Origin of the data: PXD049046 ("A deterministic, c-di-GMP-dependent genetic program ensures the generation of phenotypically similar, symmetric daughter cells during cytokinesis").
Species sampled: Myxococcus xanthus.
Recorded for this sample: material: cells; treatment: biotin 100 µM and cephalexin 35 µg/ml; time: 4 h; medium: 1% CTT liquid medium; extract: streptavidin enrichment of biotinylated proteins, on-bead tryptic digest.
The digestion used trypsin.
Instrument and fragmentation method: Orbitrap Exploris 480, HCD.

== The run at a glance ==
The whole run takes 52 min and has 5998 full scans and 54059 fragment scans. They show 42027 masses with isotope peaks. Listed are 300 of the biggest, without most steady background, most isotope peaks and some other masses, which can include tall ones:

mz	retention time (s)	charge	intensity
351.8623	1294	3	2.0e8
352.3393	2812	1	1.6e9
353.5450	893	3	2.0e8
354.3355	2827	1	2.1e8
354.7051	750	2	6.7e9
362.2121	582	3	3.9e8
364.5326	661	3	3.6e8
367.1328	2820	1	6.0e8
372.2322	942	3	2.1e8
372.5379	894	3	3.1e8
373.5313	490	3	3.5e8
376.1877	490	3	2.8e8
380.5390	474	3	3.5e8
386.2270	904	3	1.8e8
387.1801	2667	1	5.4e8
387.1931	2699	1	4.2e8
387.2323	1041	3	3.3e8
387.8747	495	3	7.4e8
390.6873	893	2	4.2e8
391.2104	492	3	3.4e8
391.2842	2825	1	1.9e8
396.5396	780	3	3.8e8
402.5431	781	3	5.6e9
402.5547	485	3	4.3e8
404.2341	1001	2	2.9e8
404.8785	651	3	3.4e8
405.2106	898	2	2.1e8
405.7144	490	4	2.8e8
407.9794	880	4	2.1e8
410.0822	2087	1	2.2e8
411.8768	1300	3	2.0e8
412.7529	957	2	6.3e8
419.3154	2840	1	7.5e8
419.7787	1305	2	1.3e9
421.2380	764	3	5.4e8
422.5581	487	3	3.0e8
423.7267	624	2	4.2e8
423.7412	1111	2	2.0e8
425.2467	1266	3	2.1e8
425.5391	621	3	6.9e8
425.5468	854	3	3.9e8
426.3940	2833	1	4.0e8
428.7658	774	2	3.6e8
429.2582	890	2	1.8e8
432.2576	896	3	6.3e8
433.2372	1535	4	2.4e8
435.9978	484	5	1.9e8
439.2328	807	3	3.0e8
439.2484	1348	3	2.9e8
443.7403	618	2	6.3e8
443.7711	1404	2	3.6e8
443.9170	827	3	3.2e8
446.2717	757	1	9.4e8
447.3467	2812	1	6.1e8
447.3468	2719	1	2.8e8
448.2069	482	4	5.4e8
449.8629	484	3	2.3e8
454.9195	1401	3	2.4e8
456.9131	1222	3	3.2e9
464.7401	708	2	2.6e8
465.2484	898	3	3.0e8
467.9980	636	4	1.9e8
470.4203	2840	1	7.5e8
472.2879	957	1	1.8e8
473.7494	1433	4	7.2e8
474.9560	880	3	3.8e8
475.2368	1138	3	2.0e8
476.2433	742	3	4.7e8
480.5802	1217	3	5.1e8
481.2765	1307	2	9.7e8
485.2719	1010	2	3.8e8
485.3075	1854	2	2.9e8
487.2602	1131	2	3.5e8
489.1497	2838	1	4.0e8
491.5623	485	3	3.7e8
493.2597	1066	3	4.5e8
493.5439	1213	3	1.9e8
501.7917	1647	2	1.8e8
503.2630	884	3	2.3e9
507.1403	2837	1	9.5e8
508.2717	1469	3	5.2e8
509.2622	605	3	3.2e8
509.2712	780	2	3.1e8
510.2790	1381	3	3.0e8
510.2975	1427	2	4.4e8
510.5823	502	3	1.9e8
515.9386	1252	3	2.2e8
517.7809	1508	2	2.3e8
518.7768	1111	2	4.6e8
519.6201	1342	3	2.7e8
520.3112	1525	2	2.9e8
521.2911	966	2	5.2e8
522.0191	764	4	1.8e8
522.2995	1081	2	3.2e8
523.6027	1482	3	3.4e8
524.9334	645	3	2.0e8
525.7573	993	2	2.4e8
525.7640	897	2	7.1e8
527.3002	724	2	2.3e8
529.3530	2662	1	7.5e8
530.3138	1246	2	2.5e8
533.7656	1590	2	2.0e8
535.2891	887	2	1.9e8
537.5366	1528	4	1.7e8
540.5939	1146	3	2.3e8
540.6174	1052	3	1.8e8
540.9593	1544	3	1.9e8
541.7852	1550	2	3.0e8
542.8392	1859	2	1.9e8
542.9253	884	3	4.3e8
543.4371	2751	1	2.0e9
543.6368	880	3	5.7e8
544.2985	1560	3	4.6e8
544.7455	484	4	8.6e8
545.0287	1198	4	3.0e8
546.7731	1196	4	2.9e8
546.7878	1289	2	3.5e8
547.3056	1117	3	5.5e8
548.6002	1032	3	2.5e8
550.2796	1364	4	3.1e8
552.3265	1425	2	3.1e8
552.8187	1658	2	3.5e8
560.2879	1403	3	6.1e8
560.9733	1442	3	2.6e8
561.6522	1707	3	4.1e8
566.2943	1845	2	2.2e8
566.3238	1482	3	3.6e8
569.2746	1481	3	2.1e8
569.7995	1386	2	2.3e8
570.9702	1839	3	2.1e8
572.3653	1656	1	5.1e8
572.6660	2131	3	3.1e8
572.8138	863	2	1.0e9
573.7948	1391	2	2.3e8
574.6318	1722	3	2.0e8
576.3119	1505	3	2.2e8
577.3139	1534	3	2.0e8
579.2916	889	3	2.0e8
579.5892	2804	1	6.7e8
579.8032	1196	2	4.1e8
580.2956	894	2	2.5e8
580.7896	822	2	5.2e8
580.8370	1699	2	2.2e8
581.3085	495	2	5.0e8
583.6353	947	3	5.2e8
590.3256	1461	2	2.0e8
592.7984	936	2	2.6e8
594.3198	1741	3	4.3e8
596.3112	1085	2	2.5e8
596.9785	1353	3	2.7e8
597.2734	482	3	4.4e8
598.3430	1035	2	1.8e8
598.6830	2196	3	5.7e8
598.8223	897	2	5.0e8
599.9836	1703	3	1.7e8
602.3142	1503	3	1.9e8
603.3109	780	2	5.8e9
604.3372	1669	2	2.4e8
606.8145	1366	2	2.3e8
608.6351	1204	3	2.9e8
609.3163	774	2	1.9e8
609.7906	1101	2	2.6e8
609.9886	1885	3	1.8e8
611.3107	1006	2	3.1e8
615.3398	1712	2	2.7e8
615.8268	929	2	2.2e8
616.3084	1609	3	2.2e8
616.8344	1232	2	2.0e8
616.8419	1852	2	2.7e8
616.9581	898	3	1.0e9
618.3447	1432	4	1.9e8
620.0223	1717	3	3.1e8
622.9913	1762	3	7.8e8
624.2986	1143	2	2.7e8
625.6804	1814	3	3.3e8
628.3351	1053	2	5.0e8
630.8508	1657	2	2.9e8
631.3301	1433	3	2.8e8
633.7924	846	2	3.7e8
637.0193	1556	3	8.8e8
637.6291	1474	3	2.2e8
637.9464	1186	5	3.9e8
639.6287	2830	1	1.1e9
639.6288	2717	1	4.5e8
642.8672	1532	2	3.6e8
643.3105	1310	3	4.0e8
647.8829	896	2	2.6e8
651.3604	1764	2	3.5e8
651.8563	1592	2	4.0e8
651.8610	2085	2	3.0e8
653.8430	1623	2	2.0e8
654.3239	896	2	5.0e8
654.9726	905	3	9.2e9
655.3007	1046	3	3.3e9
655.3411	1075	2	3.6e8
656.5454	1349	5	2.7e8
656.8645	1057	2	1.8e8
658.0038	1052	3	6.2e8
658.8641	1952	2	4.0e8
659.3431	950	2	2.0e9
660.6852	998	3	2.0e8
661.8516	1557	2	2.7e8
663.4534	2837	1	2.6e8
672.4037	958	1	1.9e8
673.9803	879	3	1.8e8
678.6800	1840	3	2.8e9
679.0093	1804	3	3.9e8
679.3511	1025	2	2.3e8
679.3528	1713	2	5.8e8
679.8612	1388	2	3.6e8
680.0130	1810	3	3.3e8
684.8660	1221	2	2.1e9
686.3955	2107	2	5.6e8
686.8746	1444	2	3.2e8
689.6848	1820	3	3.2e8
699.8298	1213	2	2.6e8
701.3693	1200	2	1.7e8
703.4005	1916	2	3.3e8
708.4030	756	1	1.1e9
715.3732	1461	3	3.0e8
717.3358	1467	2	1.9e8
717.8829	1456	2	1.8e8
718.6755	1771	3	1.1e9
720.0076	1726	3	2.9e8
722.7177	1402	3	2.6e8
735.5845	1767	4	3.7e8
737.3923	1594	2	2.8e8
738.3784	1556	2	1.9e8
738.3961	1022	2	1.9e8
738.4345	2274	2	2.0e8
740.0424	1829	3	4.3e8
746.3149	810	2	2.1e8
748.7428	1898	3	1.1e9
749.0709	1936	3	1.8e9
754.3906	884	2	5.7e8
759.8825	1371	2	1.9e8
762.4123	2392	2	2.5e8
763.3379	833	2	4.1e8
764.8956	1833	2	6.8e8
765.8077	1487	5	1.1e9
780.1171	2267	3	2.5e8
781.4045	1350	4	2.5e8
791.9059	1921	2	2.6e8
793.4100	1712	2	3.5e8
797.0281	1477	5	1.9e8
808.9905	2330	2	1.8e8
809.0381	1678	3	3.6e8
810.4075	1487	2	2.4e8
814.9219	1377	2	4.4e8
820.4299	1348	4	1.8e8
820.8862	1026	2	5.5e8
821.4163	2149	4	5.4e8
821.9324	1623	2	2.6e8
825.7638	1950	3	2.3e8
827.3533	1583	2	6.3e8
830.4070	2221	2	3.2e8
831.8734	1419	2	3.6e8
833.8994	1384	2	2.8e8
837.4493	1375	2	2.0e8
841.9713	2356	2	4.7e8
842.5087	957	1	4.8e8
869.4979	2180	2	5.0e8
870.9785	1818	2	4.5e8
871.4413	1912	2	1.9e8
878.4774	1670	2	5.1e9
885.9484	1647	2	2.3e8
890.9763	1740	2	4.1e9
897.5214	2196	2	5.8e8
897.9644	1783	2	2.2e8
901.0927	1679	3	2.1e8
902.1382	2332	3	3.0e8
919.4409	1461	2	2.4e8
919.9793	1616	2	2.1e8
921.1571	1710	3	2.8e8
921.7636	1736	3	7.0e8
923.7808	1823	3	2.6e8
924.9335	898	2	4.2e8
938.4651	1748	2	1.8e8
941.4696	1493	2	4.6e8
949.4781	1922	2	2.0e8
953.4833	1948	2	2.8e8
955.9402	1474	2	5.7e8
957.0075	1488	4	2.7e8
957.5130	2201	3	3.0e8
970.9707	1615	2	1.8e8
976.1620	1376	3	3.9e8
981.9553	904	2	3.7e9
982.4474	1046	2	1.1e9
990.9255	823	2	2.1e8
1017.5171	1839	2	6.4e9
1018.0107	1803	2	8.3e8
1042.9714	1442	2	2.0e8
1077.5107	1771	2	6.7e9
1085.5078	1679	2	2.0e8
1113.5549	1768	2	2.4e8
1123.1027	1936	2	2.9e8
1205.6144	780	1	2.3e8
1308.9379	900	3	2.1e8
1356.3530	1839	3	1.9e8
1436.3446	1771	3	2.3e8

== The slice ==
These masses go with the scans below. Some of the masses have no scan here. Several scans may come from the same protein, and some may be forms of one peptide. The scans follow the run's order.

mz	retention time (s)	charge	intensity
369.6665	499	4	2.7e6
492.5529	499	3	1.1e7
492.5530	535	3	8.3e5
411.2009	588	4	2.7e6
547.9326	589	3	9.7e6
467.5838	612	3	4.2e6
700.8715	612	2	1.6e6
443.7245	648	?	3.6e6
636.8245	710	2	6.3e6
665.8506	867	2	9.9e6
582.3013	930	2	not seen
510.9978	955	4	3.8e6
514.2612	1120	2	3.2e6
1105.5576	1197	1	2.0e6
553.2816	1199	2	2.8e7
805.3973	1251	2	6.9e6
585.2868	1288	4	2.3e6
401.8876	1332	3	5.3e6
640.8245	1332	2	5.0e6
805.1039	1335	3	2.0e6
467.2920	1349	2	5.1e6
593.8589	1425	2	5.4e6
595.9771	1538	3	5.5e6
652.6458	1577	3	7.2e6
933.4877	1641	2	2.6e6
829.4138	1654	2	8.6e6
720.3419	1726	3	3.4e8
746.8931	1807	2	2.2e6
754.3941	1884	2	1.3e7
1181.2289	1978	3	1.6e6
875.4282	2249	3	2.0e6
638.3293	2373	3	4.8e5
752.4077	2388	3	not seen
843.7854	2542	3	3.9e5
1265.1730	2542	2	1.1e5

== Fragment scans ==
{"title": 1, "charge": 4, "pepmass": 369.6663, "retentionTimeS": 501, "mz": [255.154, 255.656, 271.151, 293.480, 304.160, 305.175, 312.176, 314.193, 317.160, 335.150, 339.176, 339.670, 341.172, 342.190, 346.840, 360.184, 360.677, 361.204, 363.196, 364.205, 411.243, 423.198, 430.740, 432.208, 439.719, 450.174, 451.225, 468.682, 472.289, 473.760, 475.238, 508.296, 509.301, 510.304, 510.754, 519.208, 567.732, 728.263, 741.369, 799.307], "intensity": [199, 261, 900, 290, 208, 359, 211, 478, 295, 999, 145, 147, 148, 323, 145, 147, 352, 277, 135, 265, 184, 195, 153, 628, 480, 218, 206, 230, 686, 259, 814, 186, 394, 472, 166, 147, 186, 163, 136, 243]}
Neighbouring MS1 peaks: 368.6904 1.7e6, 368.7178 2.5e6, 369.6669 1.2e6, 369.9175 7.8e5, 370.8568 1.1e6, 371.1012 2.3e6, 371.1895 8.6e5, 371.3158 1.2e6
Assignments:
mz,ion
335.15,y2
450.17,y3
728.26,y5
799.31,y6
468.68,y7^2
519.21,y8^2
567.73,y9^2
271.15,b3
342.19,b4
339.18,b7^2
432.21,b9^2
423.20,b9-H2O^2
314.19,a4
Leading candidate: RGGAPTHADYDC(cam)R (confidence 99%)
Protein: Matrix-associated zinc metalloprotease FibA (fibA, Q8VQC8)

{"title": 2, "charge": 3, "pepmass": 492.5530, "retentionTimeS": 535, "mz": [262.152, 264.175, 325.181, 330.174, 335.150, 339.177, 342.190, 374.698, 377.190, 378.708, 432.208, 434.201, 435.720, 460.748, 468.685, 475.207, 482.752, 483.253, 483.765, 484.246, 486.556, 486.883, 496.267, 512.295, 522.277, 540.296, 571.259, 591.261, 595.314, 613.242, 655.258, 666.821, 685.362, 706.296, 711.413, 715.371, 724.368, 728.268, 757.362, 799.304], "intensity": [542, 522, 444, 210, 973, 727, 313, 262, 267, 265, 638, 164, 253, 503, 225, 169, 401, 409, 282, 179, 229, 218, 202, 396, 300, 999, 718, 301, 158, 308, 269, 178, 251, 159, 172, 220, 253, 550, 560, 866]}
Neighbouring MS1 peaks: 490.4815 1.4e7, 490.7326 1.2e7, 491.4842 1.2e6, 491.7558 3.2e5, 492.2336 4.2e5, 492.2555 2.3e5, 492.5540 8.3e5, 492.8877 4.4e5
Same neutral mass as scan 1, in a different charge state. Recurring here: that scan's b4, b7^2, b9^2, y2, y5, y6 and y7^2.
Assignments:
mz,ion
335.15,y2
613.24,y4
728.27,y5
799.30,y6
468.69,y7^2
342.19,b4
540.30,b6
339.18,b7^2
374.70,b8^2
432.21,b9^2
571.26,b11^2
522.28,b6-H2O
330.17,b7-H2O^2
512.30,a6
486.56,parent-H2O^3
486.88,parent-NH3^3
Leading candidate: RGGAPTHADYDC(cam)R (confidence 99%)
Protein: Matrix-associated zinc metalloprotease FibA (fibA, Q8VQC8)

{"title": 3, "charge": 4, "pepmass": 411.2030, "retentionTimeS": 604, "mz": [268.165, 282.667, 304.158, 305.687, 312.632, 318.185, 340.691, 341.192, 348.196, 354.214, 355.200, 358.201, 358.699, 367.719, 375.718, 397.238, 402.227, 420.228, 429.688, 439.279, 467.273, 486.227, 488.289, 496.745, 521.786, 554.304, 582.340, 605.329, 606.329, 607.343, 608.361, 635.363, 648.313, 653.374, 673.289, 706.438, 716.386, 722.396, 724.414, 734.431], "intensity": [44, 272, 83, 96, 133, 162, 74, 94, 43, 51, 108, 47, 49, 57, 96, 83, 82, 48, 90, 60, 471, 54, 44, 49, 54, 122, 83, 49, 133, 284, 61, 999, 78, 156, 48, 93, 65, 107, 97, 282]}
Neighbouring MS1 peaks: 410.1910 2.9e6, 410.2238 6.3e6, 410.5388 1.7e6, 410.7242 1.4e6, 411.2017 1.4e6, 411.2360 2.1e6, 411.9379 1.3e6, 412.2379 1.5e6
Assignments:
mz,ion
429.69,y7^2
486.23,y8^2
Leading candidate: EKDNIALSDEHNTR (confidence 60%)
Protein: Serine/threonine kinase associate protein KapB (kapB, Q93NC5), if the peptide is right

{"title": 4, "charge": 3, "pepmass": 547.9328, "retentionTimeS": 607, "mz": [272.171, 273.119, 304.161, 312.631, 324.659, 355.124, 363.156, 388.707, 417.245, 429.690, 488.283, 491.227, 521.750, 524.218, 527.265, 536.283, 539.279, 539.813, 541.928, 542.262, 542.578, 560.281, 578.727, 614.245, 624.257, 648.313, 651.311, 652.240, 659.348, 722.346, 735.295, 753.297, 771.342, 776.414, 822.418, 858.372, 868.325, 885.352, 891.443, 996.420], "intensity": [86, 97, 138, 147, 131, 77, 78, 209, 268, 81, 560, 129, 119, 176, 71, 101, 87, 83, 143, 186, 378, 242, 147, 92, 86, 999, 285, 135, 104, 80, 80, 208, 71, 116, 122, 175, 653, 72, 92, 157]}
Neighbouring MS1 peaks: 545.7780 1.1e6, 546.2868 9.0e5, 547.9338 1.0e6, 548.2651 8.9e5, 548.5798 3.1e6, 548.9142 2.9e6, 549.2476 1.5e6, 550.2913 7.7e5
Assignments:
mz,ion
527.27,y4
771.34,y6
858.37,y7
429.69,y7^2
521.75,y9^2
541.93,parent-H2O^3
542.26,parent-NH3^3
Leading candidate: EKDNIALSDEHNTR (confidence 90%)
Protein: Serine/threonine kinase associate protein KapB (kapB, Q93NC5)
Looks chimeric with: GDRC(cam)YTDKC(cam)AIER (3+, m/z 548.58): y2 304.16, y3 417.25, y4 488.28, y5 648.31, b6 753.30, y6 776.41, b7 868.33, y7 891.44, b8 996.42

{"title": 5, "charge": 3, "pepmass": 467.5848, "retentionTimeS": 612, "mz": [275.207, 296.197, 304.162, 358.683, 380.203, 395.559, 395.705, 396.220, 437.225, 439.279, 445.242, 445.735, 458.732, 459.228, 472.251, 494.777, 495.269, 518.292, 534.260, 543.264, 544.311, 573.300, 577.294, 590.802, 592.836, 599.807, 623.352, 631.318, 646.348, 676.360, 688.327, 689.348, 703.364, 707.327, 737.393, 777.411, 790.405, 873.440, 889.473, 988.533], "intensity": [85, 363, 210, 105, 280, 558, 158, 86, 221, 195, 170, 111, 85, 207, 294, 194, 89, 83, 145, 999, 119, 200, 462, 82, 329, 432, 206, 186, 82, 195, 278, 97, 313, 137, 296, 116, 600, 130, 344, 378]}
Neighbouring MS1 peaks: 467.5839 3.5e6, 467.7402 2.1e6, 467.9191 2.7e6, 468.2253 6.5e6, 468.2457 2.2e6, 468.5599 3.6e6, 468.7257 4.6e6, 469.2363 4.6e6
Assignments:
mz,ion
275.21,y2
518.29,y4
646.35,y6
703.36,y7
790.41,y8
395.71,y8^2
889.47,y9
445.24,y9^2
988.53,y10
494.78,y10^2
544.31,y11^2
592.84,y12^2
395.56,y12^3
737.39,b8-H2O
296.20,internal PVV
Leading candidate: DTPVVVSGGANEKK (confidence 99%)
Protein: Matrix-associated zinc metalloprotease FibA (fibA, Q8VQC8)

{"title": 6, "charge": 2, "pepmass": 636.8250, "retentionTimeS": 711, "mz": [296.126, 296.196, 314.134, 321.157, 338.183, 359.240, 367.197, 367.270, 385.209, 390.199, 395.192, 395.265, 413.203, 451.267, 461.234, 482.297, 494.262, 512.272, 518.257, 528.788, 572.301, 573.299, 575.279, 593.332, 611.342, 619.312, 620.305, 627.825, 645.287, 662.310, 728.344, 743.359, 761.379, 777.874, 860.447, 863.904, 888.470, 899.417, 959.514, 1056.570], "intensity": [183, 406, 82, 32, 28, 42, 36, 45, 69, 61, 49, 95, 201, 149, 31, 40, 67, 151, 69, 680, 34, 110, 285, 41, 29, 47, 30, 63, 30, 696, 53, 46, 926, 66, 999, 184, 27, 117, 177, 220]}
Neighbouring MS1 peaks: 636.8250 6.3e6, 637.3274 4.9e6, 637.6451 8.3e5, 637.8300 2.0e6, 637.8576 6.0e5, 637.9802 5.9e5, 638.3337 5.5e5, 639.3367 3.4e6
Relative to scan 5, the neutral mass is about 128.10 Da lighter. Shifted by that mass: scan 5's y4 to 390.20 (y3 here), y6 to 518.26 (y5 here), y7 to 575.28 (y6 here), y8 to 662.31 (y7 here), y9 to 761.38 (y8 here).
Assignments:
mz,ion
390.20,y3
461.23,y4
518.26,y5
575.28,y6
662.31,y7
761.38,y8
860.45,y9
959.51,y10
1056.57,y11
528.79,y11^2
314.13,b3
413.20,b4
512.27,b5
611.34,b6
645.29,y7-NH3
296.13,b3-H2O
395.19,b4-H2O
494.26,b5-H2O
593.33,b6-H2O
385.21,a4
627.83,parent-H2O^2
296.20,internal PVV
395.27,internal PVVV
482.30,internal PVVVS
Leading candidate: DTPVVVSGGANEK (confidence 99%)
Protein: Matrix-associated zinc metalloprotease FibA (fibA, Q8VQC8)

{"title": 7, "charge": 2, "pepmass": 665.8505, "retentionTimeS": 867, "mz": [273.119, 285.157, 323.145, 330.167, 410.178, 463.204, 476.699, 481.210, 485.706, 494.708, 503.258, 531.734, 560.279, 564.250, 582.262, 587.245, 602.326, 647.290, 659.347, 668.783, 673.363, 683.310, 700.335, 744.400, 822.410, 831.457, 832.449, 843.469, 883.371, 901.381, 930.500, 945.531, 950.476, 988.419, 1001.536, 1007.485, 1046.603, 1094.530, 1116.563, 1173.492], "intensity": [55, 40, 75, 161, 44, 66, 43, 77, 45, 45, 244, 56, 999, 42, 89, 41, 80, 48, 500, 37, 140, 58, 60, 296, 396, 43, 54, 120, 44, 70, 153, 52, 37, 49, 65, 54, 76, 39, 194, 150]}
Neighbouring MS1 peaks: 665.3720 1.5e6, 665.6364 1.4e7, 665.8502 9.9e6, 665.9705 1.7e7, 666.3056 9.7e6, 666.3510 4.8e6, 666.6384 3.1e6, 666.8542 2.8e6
Assignments:
mz,ion
503.26,y5
602.33,y6
673.36,y7
744.40,y8
843.47,y9
930.50,y10
1001.54,y11
1116.56,y12
330.17,b3
285.16,internal AVN
Leading candidate: TLDASVAAVNQGGK (confidence 99%)
Protein: Ribonucleoside-diphosphate reductase (MXAN_5057, Q1D2B1)

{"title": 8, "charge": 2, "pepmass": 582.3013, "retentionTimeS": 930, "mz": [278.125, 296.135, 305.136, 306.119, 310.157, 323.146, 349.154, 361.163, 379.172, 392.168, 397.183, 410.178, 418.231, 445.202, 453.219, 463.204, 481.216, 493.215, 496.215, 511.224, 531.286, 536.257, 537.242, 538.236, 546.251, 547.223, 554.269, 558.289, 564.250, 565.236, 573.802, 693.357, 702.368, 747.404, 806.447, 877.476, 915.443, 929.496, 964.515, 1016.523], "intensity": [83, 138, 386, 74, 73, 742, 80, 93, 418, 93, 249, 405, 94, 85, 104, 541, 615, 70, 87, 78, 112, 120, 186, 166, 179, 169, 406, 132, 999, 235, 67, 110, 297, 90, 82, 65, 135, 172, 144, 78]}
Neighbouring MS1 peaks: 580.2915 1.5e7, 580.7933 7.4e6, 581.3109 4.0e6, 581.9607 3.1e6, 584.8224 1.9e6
Assignments:
mz,ion
702.37,y6
929.50,y9
1016.52,y10
349.15,b4
Leading candidate: FSGGIGVAYHR (confidence 90%)
Protein: Ribonucleoside-diphosphate reductase (MXAN_5057, Q1D2B1)

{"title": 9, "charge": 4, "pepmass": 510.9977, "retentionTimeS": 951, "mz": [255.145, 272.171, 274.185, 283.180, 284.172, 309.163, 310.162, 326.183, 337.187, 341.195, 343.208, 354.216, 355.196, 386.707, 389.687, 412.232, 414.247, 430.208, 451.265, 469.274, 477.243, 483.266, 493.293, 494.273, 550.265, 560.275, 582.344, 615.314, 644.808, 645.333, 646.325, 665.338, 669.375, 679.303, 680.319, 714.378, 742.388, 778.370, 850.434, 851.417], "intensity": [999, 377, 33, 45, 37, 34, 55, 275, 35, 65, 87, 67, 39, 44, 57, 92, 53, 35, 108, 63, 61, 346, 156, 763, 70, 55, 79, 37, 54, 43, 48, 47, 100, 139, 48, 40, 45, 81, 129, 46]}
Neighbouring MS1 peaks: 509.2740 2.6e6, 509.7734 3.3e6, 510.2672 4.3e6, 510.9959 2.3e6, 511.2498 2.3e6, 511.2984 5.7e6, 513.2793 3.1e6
Assignments:
mz,ion
284.17,y2
341.20,y3
412.23,y4
483.27,y5
582.34,y6
669.38,y7
326.18,y7-H2O^2
Leading candidate: EVSNQDIHSFSQSVAAGHK (confidence 90%)
Protein: Ribonucleoside-diphosphate reductase (MXAN_5057, Q1D2B1)

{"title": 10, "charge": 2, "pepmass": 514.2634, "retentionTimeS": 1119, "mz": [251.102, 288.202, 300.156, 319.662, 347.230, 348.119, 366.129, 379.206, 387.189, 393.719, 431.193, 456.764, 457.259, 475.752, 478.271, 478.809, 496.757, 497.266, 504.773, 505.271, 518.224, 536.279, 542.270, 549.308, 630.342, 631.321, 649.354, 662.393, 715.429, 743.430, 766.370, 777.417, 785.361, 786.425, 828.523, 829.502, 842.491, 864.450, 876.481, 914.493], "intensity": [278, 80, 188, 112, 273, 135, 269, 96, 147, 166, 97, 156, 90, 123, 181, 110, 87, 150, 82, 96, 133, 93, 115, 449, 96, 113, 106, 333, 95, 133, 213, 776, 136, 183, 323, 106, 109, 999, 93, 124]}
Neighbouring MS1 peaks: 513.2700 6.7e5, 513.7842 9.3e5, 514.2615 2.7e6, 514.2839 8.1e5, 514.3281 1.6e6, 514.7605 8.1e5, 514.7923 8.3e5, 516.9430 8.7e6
Assignments:
mz,ion
347.23,y3
478.27,y4
549.31,y5
662.39,y6
777.42,y7
864.45,y8
251.10,b2
366.13,b3
348.12,b3-H2O
300.16,internal DIA
387.19,internal SDIA
431.19,internal DIAM
Leading candidate: YSDIAMLSK (confidence 90%)
Protein: Ribonucleoside-diphosphate reductase (MXAN_5057, Q1D2B1)

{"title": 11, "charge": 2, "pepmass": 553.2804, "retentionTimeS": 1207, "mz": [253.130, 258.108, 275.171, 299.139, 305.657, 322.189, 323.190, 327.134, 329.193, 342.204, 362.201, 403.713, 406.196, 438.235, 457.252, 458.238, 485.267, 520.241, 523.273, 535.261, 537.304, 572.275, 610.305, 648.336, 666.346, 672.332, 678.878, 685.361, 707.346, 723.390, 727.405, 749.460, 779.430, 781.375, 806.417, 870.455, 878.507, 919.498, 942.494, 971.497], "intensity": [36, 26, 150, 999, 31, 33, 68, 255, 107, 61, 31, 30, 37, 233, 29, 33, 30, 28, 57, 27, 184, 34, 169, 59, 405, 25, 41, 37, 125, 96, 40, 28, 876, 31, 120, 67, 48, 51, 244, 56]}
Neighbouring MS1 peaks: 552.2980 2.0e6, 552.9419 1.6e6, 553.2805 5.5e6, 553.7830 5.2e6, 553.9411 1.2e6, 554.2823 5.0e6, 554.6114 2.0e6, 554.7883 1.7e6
Assignments:
mz,ion
275.17,y3
438.24,y4
537.30,y5
666.35,y6
779.43,y7
942.49,y8
327.13,b2
648.34,y6-H2O
299.14,a2
342.20,internal IEV
406.20,internal YIE
Leading candidate: YYIEVYGAK (confidence 99%)
Protein: Matrix-associated zinc metalloprotease FibA (fibA, Q8VQC8)

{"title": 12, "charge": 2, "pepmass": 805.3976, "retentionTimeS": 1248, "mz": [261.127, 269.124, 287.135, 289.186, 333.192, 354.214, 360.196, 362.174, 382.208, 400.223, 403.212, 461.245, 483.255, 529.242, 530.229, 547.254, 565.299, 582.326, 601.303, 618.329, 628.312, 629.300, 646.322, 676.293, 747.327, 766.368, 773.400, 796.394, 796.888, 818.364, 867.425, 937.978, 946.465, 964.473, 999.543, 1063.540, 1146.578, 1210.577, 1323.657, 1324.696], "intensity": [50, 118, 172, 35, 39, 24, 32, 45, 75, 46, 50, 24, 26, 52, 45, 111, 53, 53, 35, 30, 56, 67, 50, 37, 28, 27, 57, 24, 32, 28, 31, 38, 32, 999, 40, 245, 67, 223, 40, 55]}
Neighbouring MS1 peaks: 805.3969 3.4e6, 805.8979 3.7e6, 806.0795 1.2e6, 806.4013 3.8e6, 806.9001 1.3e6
Assignments:
mz,ion
289.19,y3
565.30,y5
766.37,y7
867.43,y8
964.47,y9
1063.54,y10
1210.58,y11
1323.66,y12
287.14,b3
400.22,b4
547.25,b5
646.32,b6
946.47,y9-H2O
1146.58,y11-CH4SO
269.12,b3-H2O
382.21,b4-H2O
483.26,b5-CH4SO
529.24,b5-H2O
530.23,b5-NH3
582.33,b6-CH4SO
628.31,b6-H2O
629.30,b6-NH3
618.33,a6
773.40,parent-CH4SO^2
796.39,parent-H2O^2
796.89,parent-NH3^2
261.13,internal LM(ox)
360.20,internal LM(ox)V
362.17,internal TLM(ox)
461.25,internal TLM(ox)V
676.29,internal PTSNFE
Leading candidate: ANTLM(ox)VPTSNFEAAK (confidence 99%)
Protein: Matrix-associated zinc metalloprotease FibA (fibA, Q8VQC8)

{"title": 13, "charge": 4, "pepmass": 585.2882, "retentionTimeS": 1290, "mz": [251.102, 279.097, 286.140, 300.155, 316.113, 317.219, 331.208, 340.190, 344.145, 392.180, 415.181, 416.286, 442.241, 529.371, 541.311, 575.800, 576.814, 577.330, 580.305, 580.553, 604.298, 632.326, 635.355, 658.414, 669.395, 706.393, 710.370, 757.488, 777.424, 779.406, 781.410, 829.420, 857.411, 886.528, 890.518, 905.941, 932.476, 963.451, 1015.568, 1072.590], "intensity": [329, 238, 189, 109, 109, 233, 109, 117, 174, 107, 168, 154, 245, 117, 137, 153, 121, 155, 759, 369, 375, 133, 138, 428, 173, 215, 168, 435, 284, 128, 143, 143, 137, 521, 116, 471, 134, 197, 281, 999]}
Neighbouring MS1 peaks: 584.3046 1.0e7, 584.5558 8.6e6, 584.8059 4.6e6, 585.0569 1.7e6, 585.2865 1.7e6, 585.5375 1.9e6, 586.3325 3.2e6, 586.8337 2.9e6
Assignments:
mz,ion
710.37,y6
781.41,y7
857.41,y16^2
905.94,y17^2
604.30,y17^3
963.45,y18^2
300.16,b3
Leading candidate: AIDLDPSSAHAHDNLATVYAEK (confidence 90%)
Protein: Serine/threonine kinase associate protein KapB (kapB, Q93NC5)

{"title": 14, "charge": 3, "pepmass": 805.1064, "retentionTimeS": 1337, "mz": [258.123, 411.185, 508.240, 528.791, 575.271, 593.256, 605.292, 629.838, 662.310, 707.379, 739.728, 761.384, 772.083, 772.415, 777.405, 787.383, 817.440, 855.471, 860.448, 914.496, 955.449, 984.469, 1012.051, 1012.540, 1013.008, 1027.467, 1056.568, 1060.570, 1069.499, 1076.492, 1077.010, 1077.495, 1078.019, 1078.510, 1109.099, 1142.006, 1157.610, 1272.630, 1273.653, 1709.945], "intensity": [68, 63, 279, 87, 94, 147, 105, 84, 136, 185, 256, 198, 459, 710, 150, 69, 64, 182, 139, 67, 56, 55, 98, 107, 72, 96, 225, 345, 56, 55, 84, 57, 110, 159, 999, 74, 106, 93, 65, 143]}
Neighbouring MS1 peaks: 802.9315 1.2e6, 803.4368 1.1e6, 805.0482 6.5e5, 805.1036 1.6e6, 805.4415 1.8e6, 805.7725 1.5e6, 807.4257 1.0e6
Against scan 6, the neutral mass is about 1140.66 Da heavier. The peaks in common include scan 6's y6, y7, y8, y9, y11 and y11^2.
Assignments:
mz,ion
575.27,y6
662.31,y7
761.38,y8
860.45,y9
1056.57,y11
528.79,y11^2
1157.61,y12
1272.63,y13
1709.95,y17
855.47,y17^2
1012.05,y20^2
1060.57,y21^2
707.38,y21^3
1109.10,y22^2
739.73,y22^3
772.08,y23^3
914.50,b9
1012.54,b21^2
411.19,internal PPTD
508.24,internal PPPTD
605.29,internal PPPPTD
772.42,y23^3 iso1
Leading candidate: VPPPPTDPIVKDTPVVVSGGANEK (confidence 99%)
Protein: Matrix-associated zinc metalloprotease FibA (fibA, Q8VQC8)

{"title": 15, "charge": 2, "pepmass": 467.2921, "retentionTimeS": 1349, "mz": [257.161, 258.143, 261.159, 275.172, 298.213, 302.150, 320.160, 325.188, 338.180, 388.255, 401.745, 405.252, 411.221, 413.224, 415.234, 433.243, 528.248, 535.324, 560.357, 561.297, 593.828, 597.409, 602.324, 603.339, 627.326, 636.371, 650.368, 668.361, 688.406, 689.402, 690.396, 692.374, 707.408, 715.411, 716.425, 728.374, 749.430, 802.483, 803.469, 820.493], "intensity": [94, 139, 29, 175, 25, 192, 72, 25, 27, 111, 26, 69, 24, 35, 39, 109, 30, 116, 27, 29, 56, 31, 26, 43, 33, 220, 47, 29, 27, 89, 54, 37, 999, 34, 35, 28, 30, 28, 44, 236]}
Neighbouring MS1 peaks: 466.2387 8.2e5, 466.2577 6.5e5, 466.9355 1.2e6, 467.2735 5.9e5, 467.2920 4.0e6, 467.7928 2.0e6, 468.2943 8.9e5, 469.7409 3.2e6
Assignments:
mz,ion
275.17,y2
388.26,y3
535.32,y4
636.37,y5
707.41,y6
820.49,y7
298.21,b3
257.16,y2-H2O
258.14,y2-NH3
689.40,y6-H2O
802.48,y7-H2O
803.47,y7-NH3
401.75,y7-H2O^2
261.16,internal FI
302.15,internal ATF-H2O
320.16,internal ATF
433.24,internal LATF
Leading candidate: LLATFIQK (confidence 99%)
Protein: Ribonucleoside-diphosphate reductase (MXAN_5057, Q1D2B1)

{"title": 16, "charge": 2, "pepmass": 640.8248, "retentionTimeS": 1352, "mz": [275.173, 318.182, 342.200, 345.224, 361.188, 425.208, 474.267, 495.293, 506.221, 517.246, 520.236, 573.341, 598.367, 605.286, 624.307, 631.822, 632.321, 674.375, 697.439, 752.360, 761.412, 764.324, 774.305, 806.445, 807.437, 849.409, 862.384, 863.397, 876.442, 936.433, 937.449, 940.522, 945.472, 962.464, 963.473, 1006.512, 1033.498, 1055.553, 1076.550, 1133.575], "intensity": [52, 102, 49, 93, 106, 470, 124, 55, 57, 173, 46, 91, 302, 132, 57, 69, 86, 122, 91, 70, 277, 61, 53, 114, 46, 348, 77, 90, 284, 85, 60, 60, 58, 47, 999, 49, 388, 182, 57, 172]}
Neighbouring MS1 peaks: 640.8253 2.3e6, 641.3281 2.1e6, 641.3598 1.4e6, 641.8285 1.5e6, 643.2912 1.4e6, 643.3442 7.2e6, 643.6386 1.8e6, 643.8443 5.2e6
Assignments:
mz,ion
506.22,y4
605.29,y5
752.36,y6
849.41,y7
425.21,y7^2
936.43,y8
1033.50,y9
517.25,y9^2
Leading candidate: FVPSPFVDSER via the M+1 peak (confidence 90%)
Protein: Non-ribosomal peptide synthetase/polyketide synthase (MXAN_3779, Q1D5W2)

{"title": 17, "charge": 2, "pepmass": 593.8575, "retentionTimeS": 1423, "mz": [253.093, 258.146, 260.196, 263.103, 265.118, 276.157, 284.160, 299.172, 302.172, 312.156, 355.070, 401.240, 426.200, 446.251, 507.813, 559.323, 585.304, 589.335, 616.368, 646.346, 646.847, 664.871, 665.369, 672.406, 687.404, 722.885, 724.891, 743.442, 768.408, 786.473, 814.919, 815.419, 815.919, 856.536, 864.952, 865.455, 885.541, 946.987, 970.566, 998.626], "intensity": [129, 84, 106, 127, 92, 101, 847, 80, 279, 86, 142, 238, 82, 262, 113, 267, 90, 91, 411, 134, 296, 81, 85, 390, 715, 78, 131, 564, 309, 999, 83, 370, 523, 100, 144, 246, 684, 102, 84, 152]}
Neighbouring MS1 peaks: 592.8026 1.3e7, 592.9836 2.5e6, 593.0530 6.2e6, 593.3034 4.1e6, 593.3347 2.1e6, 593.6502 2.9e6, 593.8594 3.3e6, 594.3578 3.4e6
Assignments:
mz,ion
276.16,y2
616.37,y6
687.40,y7
786.47,y8
885.54,y9
998.63,y10
302.17,b3
401.24,b4
258.15,y2-H2O
284.16,b3-H2O
299.17,internal AGIG
Leading candidate: STIVVAGIGIEK (confidence 99%)
Protein: Matrix-associated zinc metalloprotease FibA (fibA, Q8VQC8)
Looks chimeric with: GSANLALLAEAR (2+, m/z 593.34): y5 559.32, y6 672.41, y7 743.44, y9 970.57

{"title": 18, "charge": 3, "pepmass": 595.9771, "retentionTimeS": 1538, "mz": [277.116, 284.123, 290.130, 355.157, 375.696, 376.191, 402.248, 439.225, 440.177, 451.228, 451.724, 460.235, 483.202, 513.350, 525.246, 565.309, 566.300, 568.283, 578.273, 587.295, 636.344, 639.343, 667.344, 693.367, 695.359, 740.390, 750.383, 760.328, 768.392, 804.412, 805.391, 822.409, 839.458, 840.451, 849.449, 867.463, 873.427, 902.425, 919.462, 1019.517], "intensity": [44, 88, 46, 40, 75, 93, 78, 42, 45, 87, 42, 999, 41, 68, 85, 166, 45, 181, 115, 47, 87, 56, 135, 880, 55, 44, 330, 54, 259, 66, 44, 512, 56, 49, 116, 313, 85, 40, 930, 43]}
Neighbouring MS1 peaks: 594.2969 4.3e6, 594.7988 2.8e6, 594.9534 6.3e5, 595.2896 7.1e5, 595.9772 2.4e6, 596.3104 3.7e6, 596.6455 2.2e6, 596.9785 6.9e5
Assignments:
mz,ion
402.25,y3
565.31,y4
636.34,y5
693.37,y6
822.41,y7
919.46,y8
460.24,y8^2
667.34,b5
768.39,b6
867.46,b7
805.39,y7-NH3
451.23,y8-H2O^2
451.72,y8-NH3^2
750.38,b6-H2O
375.70,b6-H2O^2
376.19,b6-NH3^2
849.45,b7-H2O
277.12,internal FE
284.12,internal PEG
Leading candidate: KYFEVTVPEGAYNLR (confidence 99%)
Protein: Matrix-associated zinc metalloprotease FibA (fibA, Q8VQC8)

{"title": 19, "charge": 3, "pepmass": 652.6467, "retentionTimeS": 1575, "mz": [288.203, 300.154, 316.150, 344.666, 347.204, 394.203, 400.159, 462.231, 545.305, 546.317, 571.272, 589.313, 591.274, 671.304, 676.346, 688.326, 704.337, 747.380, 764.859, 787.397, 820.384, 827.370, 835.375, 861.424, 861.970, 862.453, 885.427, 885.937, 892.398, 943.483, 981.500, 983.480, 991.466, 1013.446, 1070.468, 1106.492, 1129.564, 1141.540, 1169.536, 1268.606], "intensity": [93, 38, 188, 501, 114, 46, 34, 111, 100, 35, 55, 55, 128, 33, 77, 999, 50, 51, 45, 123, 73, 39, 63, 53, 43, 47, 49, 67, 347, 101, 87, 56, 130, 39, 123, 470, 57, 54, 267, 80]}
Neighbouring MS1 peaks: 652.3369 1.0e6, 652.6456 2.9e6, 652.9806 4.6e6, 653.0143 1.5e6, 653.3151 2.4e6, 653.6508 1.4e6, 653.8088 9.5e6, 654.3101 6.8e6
Assignments:
mz,ion
347.20,y3
462.23,y4
591.27,y5
688.33,y6
344.67,y6^2
787.40,y7
394.20,y7^2
943.48,y9
1129.56,y10
764.86,y13^2
885.43,y15^2
300.15,b3
827.37,b7
1013.45,b8
1070.47,b9
1169.54,b10
1268.61,b11
671.30,y6-NH3
820.38,y14-NH3^2
1141.54,a10
400.16,internal FDH
Leading candidate: GELQFDHWGVVPEDTAR (confidence 99%)
Protein: Ribonucleoside-diphosphate reductase (MXAN_5057, Q1D2B1)

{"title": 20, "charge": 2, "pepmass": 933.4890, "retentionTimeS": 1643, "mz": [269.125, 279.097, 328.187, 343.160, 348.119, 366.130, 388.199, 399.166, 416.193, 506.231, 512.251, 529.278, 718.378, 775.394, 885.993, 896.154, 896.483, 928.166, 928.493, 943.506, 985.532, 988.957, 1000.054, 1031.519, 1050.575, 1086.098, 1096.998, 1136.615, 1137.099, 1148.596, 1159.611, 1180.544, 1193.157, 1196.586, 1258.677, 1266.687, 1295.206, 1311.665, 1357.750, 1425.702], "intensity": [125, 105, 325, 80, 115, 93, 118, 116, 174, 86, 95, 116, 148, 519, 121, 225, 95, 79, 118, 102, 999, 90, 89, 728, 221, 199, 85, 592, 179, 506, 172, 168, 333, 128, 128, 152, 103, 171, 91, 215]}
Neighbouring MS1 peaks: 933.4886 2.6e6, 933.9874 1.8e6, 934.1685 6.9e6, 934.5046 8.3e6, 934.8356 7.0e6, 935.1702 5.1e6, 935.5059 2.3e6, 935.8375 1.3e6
Assignments:
mz,ion
775.39,y8
388.20,y8^2
985.53,y10
1148.60,y11
1311.67,y12
1425.70,y13
328.19,b3
718.38,b6
343.16,internal DLN
Leading candidate: VIDLNYYPIPTAASSNK (confidence 90%)
Protein: Ribonucleoside-diphosphate reductase (MXAN_5057, Q1D2B1)
Looks chimeric with: NPGFITATIDGKEVVVKPGTNMIEAAK (3+, m/z 934.17): b3 269.13, b4 416.19, b5 529.28, y10 1031.52, y11 1159.61, y12 1258.68, y13 1357.75

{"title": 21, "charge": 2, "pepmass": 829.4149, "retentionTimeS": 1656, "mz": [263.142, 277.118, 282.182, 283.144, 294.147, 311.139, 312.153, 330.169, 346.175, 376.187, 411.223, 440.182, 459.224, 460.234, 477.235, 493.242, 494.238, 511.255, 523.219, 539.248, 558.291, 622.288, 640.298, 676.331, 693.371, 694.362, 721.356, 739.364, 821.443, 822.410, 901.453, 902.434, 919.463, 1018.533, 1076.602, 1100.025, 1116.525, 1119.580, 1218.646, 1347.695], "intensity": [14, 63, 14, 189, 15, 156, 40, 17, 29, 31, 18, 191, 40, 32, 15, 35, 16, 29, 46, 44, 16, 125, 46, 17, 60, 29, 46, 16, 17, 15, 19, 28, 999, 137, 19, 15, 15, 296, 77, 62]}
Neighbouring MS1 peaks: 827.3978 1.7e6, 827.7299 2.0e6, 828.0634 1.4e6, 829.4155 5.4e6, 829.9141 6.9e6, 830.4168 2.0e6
Against scan 18, this peptide measures about 128.09 Da lighter. Recurring here: scan 18's y6, y7, y8 and y8^2. Shifted by that mass: scan 18's b5 to 539.25 (b4 here), b6 to 640.30 (b5 here), b7 to 739.36 (b6 here).
Assignments:
mz,ion
693.37,y6
822.41,y7
919.46,y8
460.23,y8^2
1018.53,y9
1119.58,y10
1218.65,y11
1347.70,y12
311.14,b2
440.18,b3
539.25,b4
640.30,b5
739.36,b6
901.45,y8-H2O
902.43,y8-NH3
622.29,b5-H2O
721.36,b6-H2O
283.14,a2
511.26,a4
277.12,internal FE
376.19,internal FEV
477.24,internal FEVT
Leading candidate: YFEVTVPEGAYNLR (confidence 99%)
Protein: Matrix-associated zinc metalloprotease FibA (fibA, Q8VQC8)

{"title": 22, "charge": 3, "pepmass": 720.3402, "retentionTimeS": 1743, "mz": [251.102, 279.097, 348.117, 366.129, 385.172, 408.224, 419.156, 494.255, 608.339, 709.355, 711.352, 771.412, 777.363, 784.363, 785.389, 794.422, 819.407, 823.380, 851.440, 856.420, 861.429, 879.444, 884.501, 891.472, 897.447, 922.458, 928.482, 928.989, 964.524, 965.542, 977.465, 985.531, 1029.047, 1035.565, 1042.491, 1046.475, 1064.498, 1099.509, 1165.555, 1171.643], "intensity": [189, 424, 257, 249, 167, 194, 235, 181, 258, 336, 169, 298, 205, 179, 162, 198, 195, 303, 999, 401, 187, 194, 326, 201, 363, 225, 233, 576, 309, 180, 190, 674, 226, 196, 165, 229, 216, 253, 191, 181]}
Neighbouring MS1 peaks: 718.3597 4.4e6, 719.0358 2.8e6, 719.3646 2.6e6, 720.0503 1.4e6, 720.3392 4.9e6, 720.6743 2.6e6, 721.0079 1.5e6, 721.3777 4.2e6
Assignments:
mz,ion
709.36,y6
856.42,y7
1042.49,y9
1099.51,y10
784.36,b7
897.45,b8
879.44,b8-H2O
Leading candidate: SVPHFTDLYGDAFEQAYAK (confidence 90%)
Protein: Ribonucleoside-diphosphate reductase (MXAN_5057, Q1D2B1)

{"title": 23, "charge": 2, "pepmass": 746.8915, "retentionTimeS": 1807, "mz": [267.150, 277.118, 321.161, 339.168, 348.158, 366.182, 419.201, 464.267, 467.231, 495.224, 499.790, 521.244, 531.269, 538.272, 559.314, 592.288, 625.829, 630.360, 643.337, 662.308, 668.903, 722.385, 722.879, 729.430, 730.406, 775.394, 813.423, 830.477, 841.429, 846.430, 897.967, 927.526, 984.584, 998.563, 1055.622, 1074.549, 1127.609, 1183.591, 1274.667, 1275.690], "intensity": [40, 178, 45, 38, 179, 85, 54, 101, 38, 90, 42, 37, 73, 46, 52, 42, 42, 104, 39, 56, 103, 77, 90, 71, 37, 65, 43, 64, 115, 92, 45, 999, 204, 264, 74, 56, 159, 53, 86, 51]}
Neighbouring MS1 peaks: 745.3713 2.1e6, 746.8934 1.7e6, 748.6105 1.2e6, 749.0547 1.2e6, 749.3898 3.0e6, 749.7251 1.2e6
Assignments:
mz,ion
559.31,y5
630.36,y6
729.43,y7
830.48,y8
927.53,y9
464.27,y9^2
998.56,y10
499.79,y10^2
1127.61,y11
1274.67,y12
366.18,b3
495.22,b4
467.23,a4
277.12,internal FE
348.16,internal FEA
Leading candidate: AFFEAPTVAALAER (confidence 99%)
Protein: Non-ribosomal peptide synthetase/polyketide synthase (MXAN_3779, Q1D5W2)

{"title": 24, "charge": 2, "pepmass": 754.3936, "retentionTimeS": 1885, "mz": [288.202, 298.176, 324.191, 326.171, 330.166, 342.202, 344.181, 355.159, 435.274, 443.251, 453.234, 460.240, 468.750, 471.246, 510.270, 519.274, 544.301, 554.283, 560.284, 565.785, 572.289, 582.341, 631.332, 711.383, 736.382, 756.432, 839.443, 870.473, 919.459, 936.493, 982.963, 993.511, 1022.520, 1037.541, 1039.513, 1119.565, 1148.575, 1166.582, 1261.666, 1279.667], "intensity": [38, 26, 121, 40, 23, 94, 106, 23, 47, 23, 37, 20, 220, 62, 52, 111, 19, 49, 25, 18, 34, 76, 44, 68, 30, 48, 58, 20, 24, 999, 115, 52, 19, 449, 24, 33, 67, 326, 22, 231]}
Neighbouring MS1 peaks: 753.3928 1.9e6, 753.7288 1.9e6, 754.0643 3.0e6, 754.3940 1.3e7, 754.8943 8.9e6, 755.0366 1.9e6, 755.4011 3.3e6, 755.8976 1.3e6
Assignments:
mz,ion
288.20,y2
435.27,y3
582.34,y4
711.38,y5
839.44,y6
936.49,y7
468.75,y7^2
1037.54,y8
519.27,y8^2
1166.58,y9
1279.67,y10
342.20,b3
471.25,b4
572.29,b5
919.46,y7-NH3
460.24,y7-NH3^2
510.27,y8-H2O^2
1148.58,y9-H2O
1261.67,y10-H2O
631.33,y10-H2O^2
324.19,b3-H2O
453.23,b4-H2O
554.28,b5-H2O
443.25,a4
544.30,a5
326.17,internal LET-H2O
344.18,internal LET
355.16,internal PQE
Leading candidate: EVLETPQEFFLR (confidence 99%)
Protein: Ribonucleoside-diphosphate reductase (MXAN_5057, Q1D2B1)

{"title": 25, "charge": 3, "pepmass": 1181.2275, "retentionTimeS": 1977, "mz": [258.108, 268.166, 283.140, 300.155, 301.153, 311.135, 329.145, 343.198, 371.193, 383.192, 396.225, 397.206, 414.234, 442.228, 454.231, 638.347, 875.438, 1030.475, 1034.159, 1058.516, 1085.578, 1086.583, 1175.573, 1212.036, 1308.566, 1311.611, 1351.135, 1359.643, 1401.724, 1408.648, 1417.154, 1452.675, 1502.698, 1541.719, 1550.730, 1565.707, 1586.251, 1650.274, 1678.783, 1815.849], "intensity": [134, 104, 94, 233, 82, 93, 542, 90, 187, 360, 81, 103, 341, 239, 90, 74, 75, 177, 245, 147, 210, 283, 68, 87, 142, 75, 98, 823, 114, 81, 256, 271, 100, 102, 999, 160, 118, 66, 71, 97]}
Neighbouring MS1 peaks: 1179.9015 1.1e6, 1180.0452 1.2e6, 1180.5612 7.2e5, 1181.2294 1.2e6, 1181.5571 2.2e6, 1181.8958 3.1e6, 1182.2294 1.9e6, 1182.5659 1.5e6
Assignments:
mz,ion
1030.48,y8
1308.57,y10
1565.71,y13
1678.78,y14
1815.85,y15
1212.04,y20^2
1359.64,y23^2
1417.15,y24^2
1452.68,y25^2
1550.73,y27^2
1586.25,y28^2
1650.27,y30^2
300.16,b3
371.19,b4
442.23,b5
638.35,b7
1351.14,y23-NH3^2
1408.65,y24-NH3^2
1541.72,y27-H2O^2
343.20,a4
414.23,a5
258.11,internal EGA
268.17,internal APV
329.15,internal EGAA
383.19,internal PVAD
Leading candidate: IEGAAPVADPVVNTNYDHLGTVYDC(cam)YNTLFGR (confidence 90%)
Protein: Matrix-associated zinc metalloprotease FibA (fibA, Q8VQC8)

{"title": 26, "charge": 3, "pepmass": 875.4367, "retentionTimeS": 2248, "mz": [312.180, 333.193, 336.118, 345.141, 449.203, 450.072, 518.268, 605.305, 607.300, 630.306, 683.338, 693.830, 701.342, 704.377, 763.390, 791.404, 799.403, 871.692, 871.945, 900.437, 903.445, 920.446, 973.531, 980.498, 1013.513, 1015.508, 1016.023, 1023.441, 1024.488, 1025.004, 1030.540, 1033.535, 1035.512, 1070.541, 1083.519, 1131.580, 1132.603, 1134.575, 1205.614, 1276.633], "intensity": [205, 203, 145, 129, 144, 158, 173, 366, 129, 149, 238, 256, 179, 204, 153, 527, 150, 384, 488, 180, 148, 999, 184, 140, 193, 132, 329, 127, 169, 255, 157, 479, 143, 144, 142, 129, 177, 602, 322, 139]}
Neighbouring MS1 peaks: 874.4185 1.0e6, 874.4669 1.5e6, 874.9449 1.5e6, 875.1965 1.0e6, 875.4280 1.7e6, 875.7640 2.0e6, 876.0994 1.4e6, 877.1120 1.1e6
Assignments:
mz,ion
333.19,y2
518.27,y4
605.31,y5
704.38,y6
791.40,y7
920.45,y8
1033.54,y9
1134.58,y10
1205.61,y11
1276.63,y12
630.31,b6
701.34,b7
900.44,b9
1013.51,b10
1070.54,b11
1015.51,y9-H2O
1024.49,y20-H2O^2
1025.00,y20-NH3^2
683.34,b7-H2O
336.12,internal GYD
345.14,internal SEQ
449.20,internal LGYD
Leading candidate: TISEQAAAQLGYDAATIESVSNAWK (confidence 99%)
Protein: Matrix-associated zinc metalloprotease FibA (fibA, Q8VQC8)

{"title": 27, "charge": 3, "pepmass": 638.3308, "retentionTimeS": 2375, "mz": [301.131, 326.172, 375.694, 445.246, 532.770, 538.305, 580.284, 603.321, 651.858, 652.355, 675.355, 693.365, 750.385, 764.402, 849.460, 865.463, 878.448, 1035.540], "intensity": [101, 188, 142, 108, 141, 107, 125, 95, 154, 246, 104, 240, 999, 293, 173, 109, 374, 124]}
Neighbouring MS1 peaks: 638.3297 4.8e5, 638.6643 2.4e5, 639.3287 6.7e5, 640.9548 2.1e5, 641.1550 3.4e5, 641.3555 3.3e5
Assignments:
mz,ion
538.31,y4
750.39,y6
375.69,y6^2
849.46,y7
1035.54,y8
580.28,b5
693.37,b6
764.40,b7
878.45,b8
532.77,b9^2
675.36,b6-H2O
301.13,internal NW
326.17,internal PDL
Leading candidate: THNLNLANWVPDLFMK (confidence 90%)
Protein: Ribonucleoside-diphosphate reductase (MXAN_5057, Q1D2B1)

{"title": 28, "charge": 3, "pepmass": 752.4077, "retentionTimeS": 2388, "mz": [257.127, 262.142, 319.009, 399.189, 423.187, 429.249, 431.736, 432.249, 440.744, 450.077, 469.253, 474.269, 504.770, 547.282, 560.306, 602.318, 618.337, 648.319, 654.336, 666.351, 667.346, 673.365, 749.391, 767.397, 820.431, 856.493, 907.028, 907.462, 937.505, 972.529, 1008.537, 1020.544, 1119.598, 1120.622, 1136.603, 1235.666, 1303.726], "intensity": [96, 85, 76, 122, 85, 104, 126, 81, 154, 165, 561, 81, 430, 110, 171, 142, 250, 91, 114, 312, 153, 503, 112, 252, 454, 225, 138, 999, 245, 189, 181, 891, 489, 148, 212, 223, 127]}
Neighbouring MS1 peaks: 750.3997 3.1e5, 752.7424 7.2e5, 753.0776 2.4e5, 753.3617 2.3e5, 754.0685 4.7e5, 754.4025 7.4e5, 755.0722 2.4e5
Assignments:
mz,ion
474.27,y4
602.32,y5
673.37,y6
820.43,y7
907.46,y8
1020.54,y9
1119.60,y10
560.31,y10^2
399.19,b4
666.35,b7
767.40,b8
937.51,b10
1008.54,b11
1136.60,b12
1235.67,b13
749.39,b8-H2O
257.13,internal GAQ
Leading candidate: TPEAPAVTLGAQVLSFAQLDAR (confidence 98%)
Protein: Non-ribosomal peptide synthetase/polyketide synthase (MXAN_3779, Q1D5W2)

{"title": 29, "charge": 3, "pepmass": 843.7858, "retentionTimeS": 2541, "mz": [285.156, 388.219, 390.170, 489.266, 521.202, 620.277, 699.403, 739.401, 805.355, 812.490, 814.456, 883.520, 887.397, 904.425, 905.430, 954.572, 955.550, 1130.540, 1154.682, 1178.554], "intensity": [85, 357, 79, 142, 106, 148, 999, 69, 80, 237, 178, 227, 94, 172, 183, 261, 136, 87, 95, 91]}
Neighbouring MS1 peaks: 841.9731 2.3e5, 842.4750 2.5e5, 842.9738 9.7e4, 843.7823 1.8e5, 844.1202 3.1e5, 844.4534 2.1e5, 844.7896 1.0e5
Assignments:
mz,ion
388.22,y4
489.27,y5
699.40,y7
812.49,y8
883.52,y9
954.57,y10
1154.68,y12
285.16,b3
805.36,b7
904.43,b8
887.40,b8-NH3
620.28,internal PEYMV
905.43,b8 iso1
Leading candidate: GNLPEYMVPGAFVSLAALPLTPSGK (confidence 90%)
Protein: Non-ribosomal peptide synthetase/polyketide synthase (MXAN_3779, Q1D5W2)

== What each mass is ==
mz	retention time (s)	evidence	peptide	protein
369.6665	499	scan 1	RGGAPTHADYDC(cam)R	fibA
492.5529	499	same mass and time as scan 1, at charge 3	RGGAPTHADYDC(cam)R	fibA
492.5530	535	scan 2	RGGAPTHADYDC(cam)R	fibA
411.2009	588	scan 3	EKDNIALSDEHNTR (uncertain)	kapB, if the peptide is right
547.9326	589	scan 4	EKDNIALSDEHNTR	kapB
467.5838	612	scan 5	DTPVVVSGGANEKK	fibA
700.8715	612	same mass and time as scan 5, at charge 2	DTPVVVSGGANEKK	fibA
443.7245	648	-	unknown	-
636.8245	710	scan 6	DTPVVVSGGANEK	fibA
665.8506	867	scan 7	TLDASVAAVNQGGK	Ribonucleoside-diphosphate reductase (Q1D2B1)
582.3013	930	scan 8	FSGGIGVAYHR	Ribonucleoside-diphosphate reductase (Q1D2B1)
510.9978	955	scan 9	EVSNQDIHSFSQSVAAGHK	Ribonucleoside-diphosphate reductase (Q1D2B1)
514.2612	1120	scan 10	YSDIAMLSK	Ribonucleoside-diphosphate reductase (Q1D2B1)
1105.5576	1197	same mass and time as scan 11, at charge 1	YYIEVYGAK	fibA
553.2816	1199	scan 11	YYIEVYGAK	fibA
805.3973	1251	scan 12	ANTLM(ox)VPTSNFEAAK	fibA
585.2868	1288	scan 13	AIDLDPSSAHAHDNLATVYAEK	kapB
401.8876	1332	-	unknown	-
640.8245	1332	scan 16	FVPSPFVDSER via the M+1 peak	Non-ribosomal peptide synthetase/polyketide synthase (Q1D5W2)
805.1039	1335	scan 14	VPPPPTDPIVKDTPVVVSGGANEK	fibA
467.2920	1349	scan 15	LLATFIQK	Ribonucleoside-diphosphate reductase (Q1D2B1)
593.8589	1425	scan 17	STIVVAGIGIEK	fibA
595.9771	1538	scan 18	KYFEVTVPEGAYNLR	fibA
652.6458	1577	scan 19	GELQFDHWGVVPEDTAR	Ribonucleoside-diphosphate reductase (Q1D2B1)
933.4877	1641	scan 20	VIDLNYYPIPTAASSNK	Ribonucleoside-diphosphate reductase (Q1D2B1)
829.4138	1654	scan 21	YFEVTVPEGAYNLR	fibA
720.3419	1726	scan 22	SVPHFTDLYGDAFEQAYAK	Ribonucleoside-diphosphate reductase (Q1D2B1)
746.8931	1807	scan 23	AFFEAPTVAALAER	Non-ribosomal peptide synthetase/polyketide synthase (Q1D5W2)
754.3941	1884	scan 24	EVLETPQEFFLR	Ribonucleoside-diphosphate reductase (Q1D2B1)
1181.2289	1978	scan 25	IEGAAPVADPVVNTNYDHLGTVYDC(cam)YNTLFGR	fibA
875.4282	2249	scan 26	TISEQAAAQLGYDAATIESVSNAWK	fibA
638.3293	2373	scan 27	THNLNLANWVPDLFMK	Ribonucleoside-diphosphate reductase (Q1D2B1)
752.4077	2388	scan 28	TPEAPAVTLGAQVLSFAQLDAR	Non-ribosomal peptide synthetase/polyketide synthase (Q1D5W2)
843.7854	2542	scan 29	GNLPEYMVPGAFVSLAALPLTPSGK	Non-ribosomal peptide synthetase/polyketide synthase (Q1D5W2)
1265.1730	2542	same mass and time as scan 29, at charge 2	GNLPEYMVPGAFVSLAALPLTPSGK	Non-ribosomal peptide synthetase/polyketide synthase (Q1D5W2)

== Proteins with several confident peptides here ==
- Scans 1, 2, 5, 6, 11, 12, 14, 17, 18, 21, 25 and 26: 11 peptides of Matrix-associated zinc metalloprotease FibA (fibA, Q8VQC8). These scans cover residues 258-289, 456-467, 475-514, 522-560, 686-698 and 718-726 of its 744 residues.
- Scans 4 and 13: 2 peptides of Serine/threonine kinase associate protein KapB (kapB, Q93NC5). These scans cover residues 4-17 and 37-58 of its 271 residues. Scan 3 may belong here too.
- Scans 7, 8, 9, 10, 15, 19, 20, 22, 24 and 27: 10 peptides of Ribonucleoside-diphosphate reductase (MXAN_5057, Q1D2B1). These scans cover residues 79-105, 157-168, 230-249, 273-286, 319-334, 349-367, 475-491 and 559-575 of its 785 residues.
- Scans 16, 23, 28 and 29: 4 peptides of Non-ribosomal peptide synthetase/polyketide synthase (MXAN_3779, Q1D5W2). These scans cover residues 11660-11670, 11761-11785, 11864-11877 and 13430-13451 of its 14274 residues.